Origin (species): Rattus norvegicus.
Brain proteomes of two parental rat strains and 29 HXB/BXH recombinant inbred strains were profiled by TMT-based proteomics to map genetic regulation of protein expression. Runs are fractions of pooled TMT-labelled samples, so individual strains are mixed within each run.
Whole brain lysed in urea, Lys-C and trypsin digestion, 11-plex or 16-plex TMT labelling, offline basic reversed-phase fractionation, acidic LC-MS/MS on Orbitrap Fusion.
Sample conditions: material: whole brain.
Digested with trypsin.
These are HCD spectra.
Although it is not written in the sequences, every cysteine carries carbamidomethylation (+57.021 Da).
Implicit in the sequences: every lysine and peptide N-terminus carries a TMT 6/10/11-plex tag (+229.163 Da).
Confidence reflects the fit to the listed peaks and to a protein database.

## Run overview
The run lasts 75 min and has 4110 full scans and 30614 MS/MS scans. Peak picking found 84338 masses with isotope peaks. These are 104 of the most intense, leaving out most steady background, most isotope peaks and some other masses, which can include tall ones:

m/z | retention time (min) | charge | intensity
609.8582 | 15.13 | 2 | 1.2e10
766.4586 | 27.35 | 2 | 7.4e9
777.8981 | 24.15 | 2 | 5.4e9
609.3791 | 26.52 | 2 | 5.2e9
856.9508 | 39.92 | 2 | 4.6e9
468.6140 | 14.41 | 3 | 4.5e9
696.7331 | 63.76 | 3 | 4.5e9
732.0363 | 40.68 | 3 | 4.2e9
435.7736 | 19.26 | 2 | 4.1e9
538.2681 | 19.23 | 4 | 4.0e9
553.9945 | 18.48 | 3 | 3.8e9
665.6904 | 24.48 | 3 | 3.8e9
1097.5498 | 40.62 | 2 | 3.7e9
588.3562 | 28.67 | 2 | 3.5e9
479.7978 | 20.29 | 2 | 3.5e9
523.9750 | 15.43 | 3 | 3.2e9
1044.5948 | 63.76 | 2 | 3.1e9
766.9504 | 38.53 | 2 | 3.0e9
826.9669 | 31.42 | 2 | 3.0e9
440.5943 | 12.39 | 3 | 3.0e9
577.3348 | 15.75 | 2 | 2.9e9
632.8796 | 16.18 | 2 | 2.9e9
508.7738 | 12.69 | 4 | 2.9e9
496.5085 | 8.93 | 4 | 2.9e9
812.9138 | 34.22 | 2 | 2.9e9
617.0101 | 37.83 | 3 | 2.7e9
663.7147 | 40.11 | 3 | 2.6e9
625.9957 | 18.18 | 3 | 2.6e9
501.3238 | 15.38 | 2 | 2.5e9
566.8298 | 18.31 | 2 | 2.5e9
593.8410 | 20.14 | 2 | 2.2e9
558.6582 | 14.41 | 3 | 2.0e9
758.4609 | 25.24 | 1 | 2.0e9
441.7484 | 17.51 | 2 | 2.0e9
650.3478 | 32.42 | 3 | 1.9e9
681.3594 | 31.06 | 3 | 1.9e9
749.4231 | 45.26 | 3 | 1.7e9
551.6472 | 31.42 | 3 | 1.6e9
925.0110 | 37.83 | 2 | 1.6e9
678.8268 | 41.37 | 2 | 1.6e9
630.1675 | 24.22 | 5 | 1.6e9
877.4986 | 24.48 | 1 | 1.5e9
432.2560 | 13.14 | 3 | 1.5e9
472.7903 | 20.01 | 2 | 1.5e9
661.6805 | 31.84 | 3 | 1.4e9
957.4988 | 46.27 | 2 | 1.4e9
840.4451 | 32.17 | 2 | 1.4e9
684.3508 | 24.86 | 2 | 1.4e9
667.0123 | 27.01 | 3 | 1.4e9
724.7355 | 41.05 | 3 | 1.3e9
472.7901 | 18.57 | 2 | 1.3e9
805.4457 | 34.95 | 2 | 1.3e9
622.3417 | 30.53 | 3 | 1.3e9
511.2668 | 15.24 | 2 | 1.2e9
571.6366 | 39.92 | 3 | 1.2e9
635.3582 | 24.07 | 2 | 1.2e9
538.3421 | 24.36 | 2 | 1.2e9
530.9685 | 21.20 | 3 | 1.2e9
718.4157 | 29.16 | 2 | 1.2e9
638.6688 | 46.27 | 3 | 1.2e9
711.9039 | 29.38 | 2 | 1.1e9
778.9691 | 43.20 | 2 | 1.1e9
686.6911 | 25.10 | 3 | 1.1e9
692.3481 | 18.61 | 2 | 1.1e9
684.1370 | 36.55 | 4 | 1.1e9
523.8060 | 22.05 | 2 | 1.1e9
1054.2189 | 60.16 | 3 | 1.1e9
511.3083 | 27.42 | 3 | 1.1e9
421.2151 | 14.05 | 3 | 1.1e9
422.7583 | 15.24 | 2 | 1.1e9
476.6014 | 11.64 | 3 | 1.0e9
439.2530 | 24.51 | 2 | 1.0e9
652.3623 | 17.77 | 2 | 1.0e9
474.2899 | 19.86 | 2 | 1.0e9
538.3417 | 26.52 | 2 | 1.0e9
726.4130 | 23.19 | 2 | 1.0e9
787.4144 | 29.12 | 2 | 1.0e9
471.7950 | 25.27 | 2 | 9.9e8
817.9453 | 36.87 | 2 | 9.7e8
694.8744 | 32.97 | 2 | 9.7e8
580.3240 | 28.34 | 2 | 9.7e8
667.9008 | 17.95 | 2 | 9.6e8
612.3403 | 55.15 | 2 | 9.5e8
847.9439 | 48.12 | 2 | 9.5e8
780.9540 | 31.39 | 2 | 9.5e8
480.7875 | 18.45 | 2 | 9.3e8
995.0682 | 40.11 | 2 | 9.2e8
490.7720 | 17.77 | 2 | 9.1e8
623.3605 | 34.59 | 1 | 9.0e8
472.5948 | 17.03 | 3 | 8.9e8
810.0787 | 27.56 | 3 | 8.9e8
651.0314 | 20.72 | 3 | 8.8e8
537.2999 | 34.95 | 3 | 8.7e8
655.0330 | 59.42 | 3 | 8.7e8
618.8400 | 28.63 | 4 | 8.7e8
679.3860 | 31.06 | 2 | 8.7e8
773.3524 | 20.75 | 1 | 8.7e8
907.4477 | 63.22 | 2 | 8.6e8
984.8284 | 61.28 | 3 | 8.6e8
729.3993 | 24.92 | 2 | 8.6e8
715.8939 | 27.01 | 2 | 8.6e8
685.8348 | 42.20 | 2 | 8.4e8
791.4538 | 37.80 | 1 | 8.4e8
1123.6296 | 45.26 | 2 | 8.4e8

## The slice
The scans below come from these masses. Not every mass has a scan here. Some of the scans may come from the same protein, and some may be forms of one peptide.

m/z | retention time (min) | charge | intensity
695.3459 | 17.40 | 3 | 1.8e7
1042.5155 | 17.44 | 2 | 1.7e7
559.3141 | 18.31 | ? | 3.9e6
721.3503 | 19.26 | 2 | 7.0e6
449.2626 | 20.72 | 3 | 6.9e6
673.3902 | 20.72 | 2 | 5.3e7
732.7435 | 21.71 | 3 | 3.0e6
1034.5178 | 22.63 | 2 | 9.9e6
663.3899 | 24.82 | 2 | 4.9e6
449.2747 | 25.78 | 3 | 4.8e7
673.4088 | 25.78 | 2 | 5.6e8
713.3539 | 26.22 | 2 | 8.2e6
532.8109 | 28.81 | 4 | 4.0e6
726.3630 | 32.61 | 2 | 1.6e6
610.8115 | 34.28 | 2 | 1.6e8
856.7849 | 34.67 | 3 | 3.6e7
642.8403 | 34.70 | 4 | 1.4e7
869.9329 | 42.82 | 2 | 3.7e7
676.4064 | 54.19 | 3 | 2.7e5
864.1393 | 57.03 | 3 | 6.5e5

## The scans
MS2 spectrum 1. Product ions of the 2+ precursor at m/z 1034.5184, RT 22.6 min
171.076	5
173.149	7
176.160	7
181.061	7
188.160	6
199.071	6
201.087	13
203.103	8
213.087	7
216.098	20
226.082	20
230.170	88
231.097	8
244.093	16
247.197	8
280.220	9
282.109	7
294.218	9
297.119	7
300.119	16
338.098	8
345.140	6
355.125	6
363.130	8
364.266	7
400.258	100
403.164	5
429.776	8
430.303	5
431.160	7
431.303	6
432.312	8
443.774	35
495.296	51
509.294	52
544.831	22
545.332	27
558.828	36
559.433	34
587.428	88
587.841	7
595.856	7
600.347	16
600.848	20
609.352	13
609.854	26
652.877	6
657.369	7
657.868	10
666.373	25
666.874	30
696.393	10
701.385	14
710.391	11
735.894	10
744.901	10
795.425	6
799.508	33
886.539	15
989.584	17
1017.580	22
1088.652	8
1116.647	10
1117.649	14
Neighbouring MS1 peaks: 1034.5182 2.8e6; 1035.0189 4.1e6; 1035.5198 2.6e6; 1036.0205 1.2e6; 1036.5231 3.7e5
Rank 1: KPDSMVTNSSTENEA
Probability correct: 99%
Other candidates: none
Interpreted peaks:
intact tag: 230.170
b1: 587.428
a1: 559.433
b3: 799.508
b8(2+)+i: 666.874
b8(2+): 666.373
b5: 1017.580
b7-H2O(2+)+i: 600.848
a5: 989.584
b7-H2O(2+): 600.347
int PDS: 300.119
b4: 886.539
b6+i: 1117.649
b7(2+): 609.352
y2-H2O: 201.087
b6: 1116.647
b8-H2O(2+)+i: 657.868
a6: 1088.652
int PDS-H2O: 282.109
int PDSM: 431.160
b8-H2O(2+): 657.369
int TEN: 345.140

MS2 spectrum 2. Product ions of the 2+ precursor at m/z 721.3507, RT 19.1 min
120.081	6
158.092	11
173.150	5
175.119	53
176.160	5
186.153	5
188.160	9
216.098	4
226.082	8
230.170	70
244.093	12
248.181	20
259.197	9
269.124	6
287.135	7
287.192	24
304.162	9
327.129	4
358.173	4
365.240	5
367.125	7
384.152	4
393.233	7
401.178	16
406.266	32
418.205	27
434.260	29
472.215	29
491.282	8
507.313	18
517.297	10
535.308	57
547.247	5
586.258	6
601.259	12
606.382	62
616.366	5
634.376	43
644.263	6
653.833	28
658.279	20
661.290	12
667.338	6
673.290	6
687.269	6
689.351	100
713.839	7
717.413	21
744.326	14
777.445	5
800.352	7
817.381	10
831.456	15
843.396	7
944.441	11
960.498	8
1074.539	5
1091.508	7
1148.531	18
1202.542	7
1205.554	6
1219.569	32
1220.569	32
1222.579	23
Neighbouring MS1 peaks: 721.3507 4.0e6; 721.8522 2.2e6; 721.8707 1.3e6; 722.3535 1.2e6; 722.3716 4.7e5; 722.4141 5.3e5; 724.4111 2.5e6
Rank 1: GFTVM[+15.9949]NENER
Probability correct: 99%
Other candidates: none
Interpreted peaks:
parent-CH4SO(2+): 689.351
intact tag: 230.170
a4: 606.382
b3: 535.308
y1: 175.119
b4: 634.376
a2: 406.266
b2: 434.260
y3: 418.205
b1: 287.192
b5-CH4SO: 717.413
a3: 507.313
y3-NH3: 401.178
b6-CH4SO: 831.456
y6-CH4SO: 744.326
y5: 661.290
y8-CH4SO: 944.441
y1-NH3: 158.092
b3-H2O: 517.297
a1: 259.197
y2: 304.162
b7-CH4SO: 960.498
y2-NH3: 287.135
y7-CH4SO: 843.396
y9-CH4SO: 1091.508
immonium F: 120.081
y5-NH3: 644.263
b4-H2O: 616.366
y4: 547.247
b8-CH4SO: 1074.539

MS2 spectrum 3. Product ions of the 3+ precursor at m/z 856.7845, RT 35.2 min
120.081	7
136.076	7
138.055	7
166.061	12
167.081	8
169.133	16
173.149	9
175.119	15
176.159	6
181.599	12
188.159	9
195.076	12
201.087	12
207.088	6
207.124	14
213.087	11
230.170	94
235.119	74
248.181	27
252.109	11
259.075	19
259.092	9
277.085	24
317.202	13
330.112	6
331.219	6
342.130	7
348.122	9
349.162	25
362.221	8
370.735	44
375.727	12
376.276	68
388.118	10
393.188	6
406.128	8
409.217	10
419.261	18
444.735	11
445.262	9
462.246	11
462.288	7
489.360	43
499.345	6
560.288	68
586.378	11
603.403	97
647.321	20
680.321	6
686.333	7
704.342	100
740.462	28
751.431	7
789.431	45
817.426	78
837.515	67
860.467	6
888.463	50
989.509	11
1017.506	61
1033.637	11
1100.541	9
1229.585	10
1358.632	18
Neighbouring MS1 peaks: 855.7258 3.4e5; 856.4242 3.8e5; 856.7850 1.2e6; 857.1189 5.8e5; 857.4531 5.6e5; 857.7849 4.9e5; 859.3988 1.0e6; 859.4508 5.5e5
Rank 1: SQDSGIAEM[+15.9949]EELPVPHNIK
Probability correct: 99%
Other candidates: none
Interpreted peaks:
b5: 704.342
y3: 603.403
intact tag: 230.170
b6: 817.426
int PH: 235.119
y1: 376.276
b3: 560.288
y5: 837.515
b8: 1017.506
b7: 888.463
a6: 789.431
y4(2+): 370.735
y2: 489.360
y4: 740.462
int PHN: 349.162
int EM[+15.9949]: 277.085
b4: 647.321
int EM[+15.9949]-H2O: 259.075
y5(2+): 419.261
b11-CH4SO: 1358.632
int PH-CO: 207.124
b1: 317.202
int AE: 201.087
int HN: 252.109
a8: 989.509
y7: 1033.637
int PHNI: 462.246
y3-NH3: 586.378
b10-CH4SO: 1229.585
int EM[+15.9949]E-H2O: 388.118
b9-CH4SO: 1100.541
int EE: 259.092
int AEM[+15.9949]: 348.122
b2: 445.262
int EM[+15.9949]E: 406.128
y4-NH3(2+): 362.221
b5-H2O: 686.333
int AEM[+15.9949]-H2O: 330.112
a7: 860.467

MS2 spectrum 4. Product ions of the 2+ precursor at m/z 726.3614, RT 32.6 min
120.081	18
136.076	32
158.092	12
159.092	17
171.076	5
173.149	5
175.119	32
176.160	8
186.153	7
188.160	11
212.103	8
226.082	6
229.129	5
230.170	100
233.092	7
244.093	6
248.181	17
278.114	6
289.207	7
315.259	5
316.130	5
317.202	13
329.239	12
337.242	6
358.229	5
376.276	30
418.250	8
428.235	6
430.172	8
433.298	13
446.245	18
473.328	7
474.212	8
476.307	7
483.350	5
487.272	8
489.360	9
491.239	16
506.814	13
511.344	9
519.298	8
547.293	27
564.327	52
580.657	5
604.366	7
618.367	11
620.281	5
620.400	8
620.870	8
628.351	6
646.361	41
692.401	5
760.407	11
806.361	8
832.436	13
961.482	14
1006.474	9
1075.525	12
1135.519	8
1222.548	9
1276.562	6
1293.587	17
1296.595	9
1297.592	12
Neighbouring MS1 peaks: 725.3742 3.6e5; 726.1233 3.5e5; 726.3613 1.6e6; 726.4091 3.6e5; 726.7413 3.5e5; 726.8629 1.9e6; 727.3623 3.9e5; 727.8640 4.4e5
Rank 1: SETVWENMAR
Probability correct: 99%
Other candidates: none
Interpreted peaks:
intact tag: 230.170
b4: 646.361
y1: 175.119
b3: 547.293
b2: 446.245
immonium W: 159.092
y4: 491.239
b6: 961.482
b5: 832.436
b1: 317.202
b7: 1075.525
y1-NH3: 158.092
a4: 618.367
y8: 1006.474
a3: 519.298
y4-NH3: 474.212
a2: 418.250
int WEN: 430.172
y6: 806.361
y9: 1135.519
a1: 289.207
b4-H2O: 628.351
b2-H2O: 428.235
y2-NH3: 229.129
y5: 620.281

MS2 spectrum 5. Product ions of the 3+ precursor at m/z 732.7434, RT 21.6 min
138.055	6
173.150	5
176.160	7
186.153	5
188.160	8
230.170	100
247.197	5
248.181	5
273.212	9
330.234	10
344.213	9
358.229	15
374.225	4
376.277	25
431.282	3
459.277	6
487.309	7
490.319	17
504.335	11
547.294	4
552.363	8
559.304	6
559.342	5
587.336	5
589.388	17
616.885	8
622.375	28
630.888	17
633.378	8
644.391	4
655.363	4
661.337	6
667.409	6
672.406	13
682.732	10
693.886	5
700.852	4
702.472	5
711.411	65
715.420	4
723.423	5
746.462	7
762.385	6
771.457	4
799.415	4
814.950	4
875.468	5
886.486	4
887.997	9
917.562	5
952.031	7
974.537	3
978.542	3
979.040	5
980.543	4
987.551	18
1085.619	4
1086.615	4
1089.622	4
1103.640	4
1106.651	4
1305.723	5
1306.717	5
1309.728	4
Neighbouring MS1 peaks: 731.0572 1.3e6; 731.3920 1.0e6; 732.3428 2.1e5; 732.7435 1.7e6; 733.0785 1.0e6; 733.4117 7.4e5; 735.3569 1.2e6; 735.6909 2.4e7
Rank 1: QTQM[+15.9949]ETEKLEQK
Probability correct: 99%
Other candidates: none
Interpreted peaks:
intact tag: 230.170
parent-CH4SO(3+): 711.411
y1: 376.277
b1: 358.229
y2: 504.335
a1: 330.234
y5(2+): 552.363
y6(2+): 616.885
y3: 633.378
y2-NH3: 487.309
y4: 746.462
b2: 459.277
y7(2+): 667.409
y8-NH3(2+): 723.423
a3: 559.342
b3: 587.336
b5-CH4SO: 799.415
a2: 431.282

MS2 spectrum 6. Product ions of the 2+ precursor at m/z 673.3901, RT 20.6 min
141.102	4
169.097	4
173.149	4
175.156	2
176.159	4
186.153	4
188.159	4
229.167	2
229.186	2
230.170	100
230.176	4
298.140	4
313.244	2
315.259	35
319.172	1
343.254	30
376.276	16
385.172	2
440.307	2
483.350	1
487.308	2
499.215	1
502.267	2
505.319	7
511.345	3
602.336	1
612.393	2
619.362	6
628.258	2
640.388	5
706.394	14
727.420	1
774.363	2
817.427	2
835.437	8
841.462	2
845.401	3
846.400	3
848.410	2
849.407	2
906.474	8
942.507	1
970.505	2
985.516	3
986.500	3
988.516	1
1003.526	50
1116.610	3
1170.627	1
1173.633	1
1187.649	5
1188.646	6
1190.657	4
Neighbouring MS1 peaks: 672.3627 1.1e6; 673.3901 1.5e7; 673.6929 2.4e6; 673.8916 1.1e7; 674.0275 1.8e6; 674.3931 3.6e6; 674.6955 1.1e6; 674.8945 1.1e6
Rank 1: LPAESNEK
Probability correct: 99%
Other candidates: none
Interpreted peaks:
intact tag: 230.170
y7: 1003.526
a1: 315.259
b1: 343.254
y1: 376.276
y4: 706.394
y6: 906.474
y5: 835.437
y2: 505.319
y3: 619.362
b4: 640.388
int PAE: 298.140
int PA: 169.097
int PA-CO: 141.102
y7-H2O: 985.516
y7-NH3: 986.500
b3: 511.345
y5-H2O: 817.427
int PAESNE: 628.258
b7: 970.505
b6: 841.462
b2: 440.307
a4: 612.393
int PAES: 385.172
y2-H2O: 487.308
y7(2+): 502.267
y3-NH3: 602.336
b5: 727.420
a3: 483.350
int PAESN: 499.215
a7: 942.507

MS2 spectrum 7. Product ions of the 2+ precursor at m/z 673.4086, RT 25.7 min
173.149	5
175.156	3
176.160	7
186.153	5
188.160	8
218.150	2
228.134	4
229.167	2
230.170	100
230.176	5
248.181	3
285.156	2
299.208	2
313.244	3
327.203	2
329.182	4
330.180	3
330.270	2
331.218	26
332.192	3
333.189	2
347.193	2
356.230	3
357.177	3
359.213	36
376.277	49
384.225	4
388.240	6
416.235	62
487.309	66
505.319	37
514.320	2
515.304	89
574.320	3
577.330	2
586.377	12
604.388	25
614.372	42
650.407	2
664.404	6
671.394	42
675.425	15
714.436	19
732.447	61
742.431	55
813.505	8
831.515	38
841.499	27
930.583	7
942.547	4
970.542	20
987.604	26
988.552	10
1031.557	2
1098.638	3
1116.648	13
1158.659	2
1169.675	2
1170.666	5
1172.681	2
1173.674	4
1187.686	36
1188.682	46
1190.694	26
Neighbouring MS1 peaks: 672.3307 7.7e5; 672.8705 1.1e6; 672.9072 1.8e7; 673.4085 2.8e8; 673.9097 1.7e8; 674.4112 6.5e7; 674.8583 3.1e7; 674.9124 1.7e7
Rank 1: EGVVGAVEK
Probability correct: 99%
Other candidates: none
Interpreted peaks:
intact tag: 230.170
b3: 515.304
a3: 487.309
b2: 416.235
y5: 732.447
b6: 742.431
y1: 376.277
b4: 614.372
b5: 671.394
y6: 831.515
y2: 505.319
b1: 359.213
b7: 841.499
y8: 987.604
a1: 331.218
y3: 604.388
b8: 970.542
y5-H2O: 714.436
y4: 675.425
y3-H2O: 586.377
y6-H2O: 813.505
y7: 930.583
parent-H2O(2+): 664.404
a2: 388.240
int VGA: 228.134
a8: 942.547
int GAVE: 357.177
int VVGA: 327.203

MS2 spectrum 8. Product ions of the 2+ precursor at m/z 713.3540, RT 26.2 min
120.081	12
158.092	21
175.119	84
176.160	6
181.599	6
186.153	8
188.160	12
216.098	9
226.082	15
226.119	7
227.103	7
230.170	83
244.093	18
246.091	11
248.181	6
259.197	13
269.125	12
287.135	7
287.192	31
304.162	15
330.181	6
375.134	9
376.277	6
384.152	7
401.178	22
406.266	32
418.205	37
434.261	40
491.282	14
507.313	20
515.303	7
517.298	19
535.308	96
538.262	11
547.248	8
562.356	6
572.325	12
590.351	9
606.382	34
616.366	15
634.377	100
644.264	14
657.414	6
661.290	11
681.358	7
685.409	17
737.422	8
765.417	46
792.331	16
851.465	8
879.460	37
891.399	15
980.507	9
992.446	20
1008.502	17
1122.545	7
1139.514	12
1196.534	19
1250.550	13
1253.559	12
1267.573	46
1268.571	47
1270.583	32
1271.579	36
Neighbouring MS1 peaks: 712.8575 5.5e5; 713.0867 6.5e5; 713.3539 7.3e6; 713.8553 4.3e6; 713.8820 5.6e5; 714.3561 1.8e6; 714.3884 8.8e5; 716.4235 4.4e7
Against scan 2, the neutral mass is about 15.99 Da lighter. Recurring here: that scan's b2, b3, b4, y1, y2, y3, y4 and y5.
Rank 1: GFTVMNENER
Probability correct: 99%
Other candidates: none
Interpreted peaks:
b4: 634.377
b3: 535.308
y1: 175.119
intact tag: 230.170
b5: 765.417
b2: 434.261
b6: 879.460
y3: 418.205
a4: 606.382
a2: 406.266
b1: 287.192
y3-NH3: 401.178
y1-NH3: 158.092
a3: 507.313
y8: 992.446
b3-H2O: 517.298
int NE: 244.093
b7: 1008.502
y6: 792.331
int NE-H2O: 226.082
y7: 891.399
y2: 304.162
b4-H2O: 616.366
y5-NH3: 644.264
a1: 259.197
immonium F: 120.081
y9: 1139.514
int MN: 246.091
y5: 661.290
int NE-CO: 216.098
a7: 980.507
int MNE: 375.134
y4: 547.248
a6: 851.465
a5: 737.422
y2-NH3: 287.135
b8: 1122.545

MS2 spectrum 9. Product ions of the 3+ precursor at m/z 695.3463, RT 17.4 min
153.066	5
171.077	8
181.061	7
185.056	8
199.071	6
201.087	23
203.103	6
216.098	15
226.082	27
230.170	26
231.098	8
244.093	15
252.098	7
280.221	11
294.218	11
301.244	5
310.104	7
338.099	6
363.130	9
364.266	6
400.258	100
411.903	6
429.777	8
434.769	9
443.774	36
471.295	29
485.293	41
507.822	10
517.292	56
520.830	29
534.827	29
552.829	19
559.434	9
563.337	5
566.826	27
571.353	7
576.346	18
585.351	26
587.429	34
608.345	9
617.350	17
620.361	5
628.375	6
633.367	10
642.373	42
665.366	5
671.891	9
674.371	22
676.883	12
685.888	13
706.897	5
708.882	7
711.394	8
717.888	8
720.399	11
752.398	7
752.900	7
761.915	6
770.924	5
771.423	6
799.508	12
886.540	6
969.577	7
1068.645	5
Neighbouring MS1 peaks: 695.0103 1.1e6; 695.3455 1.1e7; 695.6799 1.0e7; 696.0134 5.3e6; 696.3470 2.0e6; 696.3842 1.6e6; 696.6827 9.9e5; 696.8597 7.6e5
Against scan 1, this peptide measures about 15.99 Da heavier. The peaks in common include that scan's b1, b3 and b4. Shifted by that mass, divided by the ion's charge: that scan's b7(2+) to 617.350, b8(2+) to 674.371.
Rank 1: KPDSM[+15.9949]VTNSSTENEA
Probability correct: 99%
Other candidates: none
Interpreted peaks:
b3(2+): 400.258
b5(2+): 517.292
b4(2+): 443.774
b1: 587.429
int EN-H2O: 226.082
b6(2+): 566.826
intact tag: 230.170
y2-H2O: 201.087
b8(2+): 674.371
b7(2+): 617.350
int TN: 216.098
int EN: 244.093
b3: 799.508
b1(2+): 294.218
b4-H2O(2+): 434.769
a1: 559.434
b7-H2O(2+): 608.345
b9(2+): 717.888
int TE: 231.098
b5-CH4SO: 969.577
b10-H2O(2+)+i: 752.900
b10-H2O(2+): 752.398
b9-H2O(2+): 708.882
int TE-CO: 203.103
b4: 886.540
b6-CH4SO: 1068.645
b8-H2O(2+): 665.366

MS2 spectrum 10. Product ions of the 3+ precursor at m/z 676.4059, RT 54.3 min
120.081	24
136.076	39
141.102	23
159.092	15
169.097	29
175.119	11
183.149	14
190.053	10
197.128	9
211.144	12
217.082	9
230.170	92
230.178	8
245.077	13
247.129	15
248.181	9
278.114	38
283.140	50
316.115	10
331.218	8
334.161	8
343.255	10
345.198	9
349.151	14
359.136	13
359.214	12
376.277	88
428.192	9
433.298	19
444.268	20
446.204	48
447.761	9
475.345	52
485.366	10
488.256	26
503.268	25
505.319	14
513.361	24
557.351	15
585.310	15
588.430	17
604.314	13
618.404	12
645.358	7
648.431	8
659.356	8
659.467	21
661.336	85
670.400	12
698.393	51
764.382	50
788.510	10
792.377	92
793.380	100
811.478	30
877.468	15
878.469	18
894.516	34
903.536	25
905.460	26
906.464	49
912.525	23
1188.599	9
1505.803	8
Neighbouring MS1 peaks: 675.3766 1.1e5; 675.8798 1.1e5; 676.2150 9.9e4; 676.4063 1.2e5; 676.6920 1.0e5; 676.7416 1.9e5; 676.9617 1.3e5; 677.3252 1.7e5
Rank 1: EEPILTLVDEAIVK
Probability correct: 99%
Other candidates: none
Interpreted peaks:
intact tag: 230.170
y1: 376.277
y2: 475.345
b4: 698.393
b6-H2O: 894.516
b5: 811.478
b2: 488.256
y6: 903.536
b6: 912.525
y4: 659.467
y3: 588.430
b3: 585.310
parent-H2O(3+): 670.400
b1: 359.214
int DEA: 316.115
y5: 788.510
a1: 331.218

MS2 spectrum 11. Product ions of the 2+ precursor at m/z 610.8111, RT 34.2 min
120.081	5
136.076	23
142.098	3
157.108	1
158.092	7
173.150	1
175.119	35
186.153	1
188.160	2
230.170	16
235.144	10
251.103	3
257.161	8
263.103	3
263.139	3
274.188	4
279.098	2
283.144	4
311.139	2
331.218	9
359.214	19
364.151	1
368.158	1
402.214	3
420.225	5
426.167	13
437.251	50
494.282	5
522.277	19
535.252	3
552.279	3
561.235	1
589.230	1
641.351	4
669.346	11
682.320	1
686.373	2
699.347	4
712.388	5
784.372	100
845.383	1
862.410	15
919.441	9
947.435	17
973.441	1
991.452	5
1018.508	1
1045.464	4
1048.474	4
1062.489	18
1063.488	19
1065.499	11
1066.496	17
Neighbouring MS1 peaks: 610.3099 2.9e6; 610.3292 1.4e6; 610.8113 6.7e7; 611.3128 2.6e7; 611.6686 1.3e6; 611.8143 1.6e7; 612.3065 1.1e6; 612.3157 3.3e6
Rank 1: EYFDYVR
Probability correct: 99%
Other candidates: none
Interpreted peaks:
b4: 784.372
y3: 437.251
y1: 175.119
immonium Y: 136.076
b2: 522.277
b1: 359.214
b5: 947.435
intact tag: 230.170
y6: 862.410
int YFD: 426.167
b3: 669.346
int YV-CO: 235.144
a5: 919.441
a1: 331.218
y2-NH3: 257.161
y1-NH3: 158.092
immonium F: 120.081
a2: 494.282
y3-NH3: 420.225
y5: 699.347
a3: 641.351
y2: 274.188
int YF-CO: 283.144
y4: 552.279
int YV: 263.139
int DY-CO: 251.103
y4-NH3: 535.252
int FD: 263.103
int YF: 311.139
int DY: 279.098
y6-NH3: 845.383
int YFDY: 589.230
y1-H2O: 157.108
y5-NH3: 682.320

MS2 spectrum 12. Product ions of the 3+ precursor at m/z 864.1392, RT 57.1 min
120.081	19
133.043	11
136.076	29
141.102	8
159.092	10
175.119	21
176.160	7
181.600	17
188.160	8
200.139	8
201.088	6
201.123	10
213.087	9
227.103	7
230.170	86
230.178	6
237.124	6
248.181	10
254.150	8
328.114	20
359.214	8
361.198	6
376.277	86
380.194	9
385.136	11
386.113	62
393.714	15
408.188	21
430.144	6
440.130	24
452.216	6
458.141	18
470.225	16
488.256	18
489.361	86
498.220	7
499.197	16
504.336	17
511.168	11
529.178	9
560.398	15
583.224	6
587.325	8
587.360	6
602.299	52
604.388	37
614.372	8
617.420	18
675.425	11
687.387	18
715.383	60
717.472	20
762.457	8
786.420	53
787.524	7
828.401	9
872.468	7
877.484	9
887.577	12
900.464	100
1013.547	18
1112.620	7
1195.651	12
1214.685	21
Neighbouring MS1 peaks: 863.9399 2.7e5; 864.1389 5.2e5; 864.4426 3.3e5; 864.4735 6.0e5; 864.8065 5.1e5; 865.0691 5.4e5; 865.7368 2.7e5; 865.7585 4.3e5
Rank 1: EENIANIVTYPDDGLIDLK
Probability correct: 99%
Other candidates: none
Interpreted peaks:
b6: 900.464
intact tag: 230.170
y1: 376.277
y2: 489.361
b4: 715.383
b5: 786.420
b3: 602.299
y3: 604.388
immonium Y: 136.076
y9: 1214.685
int PDD: 328.114
y4: 717.472
a4: 687.387
b2: 488.256
b7: 1013.547
y6: 887.577
b9-H2O: 1195.651
int PDDG: 385.136
int VT: 201.123
int PD: 213.087
b1: 359.214
a6: 872.468
int PDDGL: 498.220
b8: 1112.620
y3-NH3: 587.360

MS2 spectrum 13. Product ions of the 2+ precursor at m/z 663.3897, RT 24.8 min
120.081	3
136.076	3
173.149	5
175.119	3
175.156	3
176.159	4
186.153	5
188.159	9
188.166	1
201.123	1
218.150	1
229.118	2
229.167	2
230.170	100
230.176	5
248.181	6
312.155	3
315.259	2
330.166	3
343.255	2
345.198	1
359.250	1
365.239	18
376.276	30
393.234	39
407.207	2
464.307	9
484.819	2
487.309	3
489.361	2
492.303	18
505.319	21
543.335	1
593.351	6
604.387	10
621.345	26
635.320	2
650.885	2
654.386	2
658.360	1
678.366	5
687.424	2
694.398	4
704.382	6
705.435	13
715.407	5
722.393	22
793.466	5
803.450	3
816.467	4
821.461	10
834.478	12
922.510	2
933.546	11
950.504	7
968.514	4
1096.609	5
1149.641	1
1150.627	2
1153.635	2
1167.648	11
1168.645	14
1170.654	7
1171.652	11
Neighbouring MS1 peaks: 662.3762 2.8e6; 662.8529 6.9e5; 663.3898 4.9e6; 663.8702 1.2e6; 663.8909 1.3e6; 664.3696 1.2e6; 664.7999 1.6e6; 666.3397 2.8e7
Rank 1: YVETVEK
Probability correct: 99%
Other candidates: none
Interpreted peaks:
intact tag: 230.170
b1: 393.234
y1: 376.276
b3: 621.345
b4: 722.393
y2: 505.319
b2: 492.303
a1: 365.239
y4: 705.435
y5: 834.478
y6: 933.546
y3: 604.387
b5: 821.461
a2: 464.307
b6: 950.504
a3: 593.351
b4-H2O: 704.382
a5: 793.466
a4: 694.398
y5-H2O: 816.467
int VET: 330.166
immonium Y: 136.076
int VET-H2O: 312.155
b5-H2O: 803.450
y2-H2O: 487.309
parent-H2O(2+): 654.386
int VE: 229.118
a6: 922.510
y4-H2O: 687.424
y1-NH3: 359.250
int TV: 201.123

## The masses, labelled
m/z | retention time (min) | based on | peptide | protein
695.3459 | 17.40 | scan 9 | KPDSM[+15.9949]VTNSSTENEA | Dync1li2
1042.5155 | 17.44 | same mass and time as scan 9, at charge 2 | KPDSM[+15.9949]VTNSSTENEA | Dync1li2
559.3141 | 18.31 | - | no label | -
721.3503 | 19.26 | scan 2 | GFTVM[+15.9949]NENER | Pcyt1a
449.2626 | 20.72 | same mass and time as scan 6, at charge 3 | LPAESNEK | Osbp
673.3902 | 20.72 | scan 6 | LPAESNEK | Osbp
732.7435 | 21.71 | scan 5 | QTQM[+15.9949]ETEKLEQK | Pitrm1
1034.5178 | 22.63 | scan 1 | KPDSMVTNSSTENEA | Dync1li2
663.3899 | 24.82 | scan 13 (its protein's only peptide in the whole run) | YVETVEK | Adprhl1 (rests on one peptide)
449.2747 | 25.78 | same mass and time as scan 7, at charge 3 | EGVVGAVEK | Sncg
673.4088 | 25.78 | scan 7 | EGVVGAVEK | Sncg
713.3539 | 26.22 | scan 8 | GFTVMNENER | Pcyt1a
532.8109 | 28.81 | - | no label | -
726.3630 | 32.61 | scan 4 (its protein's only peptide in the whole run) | SETVWENMAR | Ift140 (rests on one peptide)
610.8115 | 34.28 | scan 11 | EYFDYVR | Phyhipl
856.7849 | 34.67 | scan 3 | SQDSGIAEM[+15.9949]EELPVPHNIK | Phyhipl
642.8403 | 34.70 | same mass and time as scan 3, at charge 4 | SQDSGIAEM[+15.9949]EELPVPHNIK | Phyhipl
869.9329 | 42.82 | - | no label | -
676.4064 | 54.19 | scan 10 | EEPILTLVDEAIVK | Prkce
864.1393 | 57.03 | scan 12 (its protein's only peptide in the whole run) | EENIANIVTYPDDGLIDLK | Atp1b3 (rests on one peptide)

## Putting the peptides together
- Scans 3 and 11: 2 peptides of Phytanoyl-CoA hydroxylase-interacting protein-like (Phyhipl, Q6AYN4). These scans cover residues 38-56 and 192-198 of its 375 residues.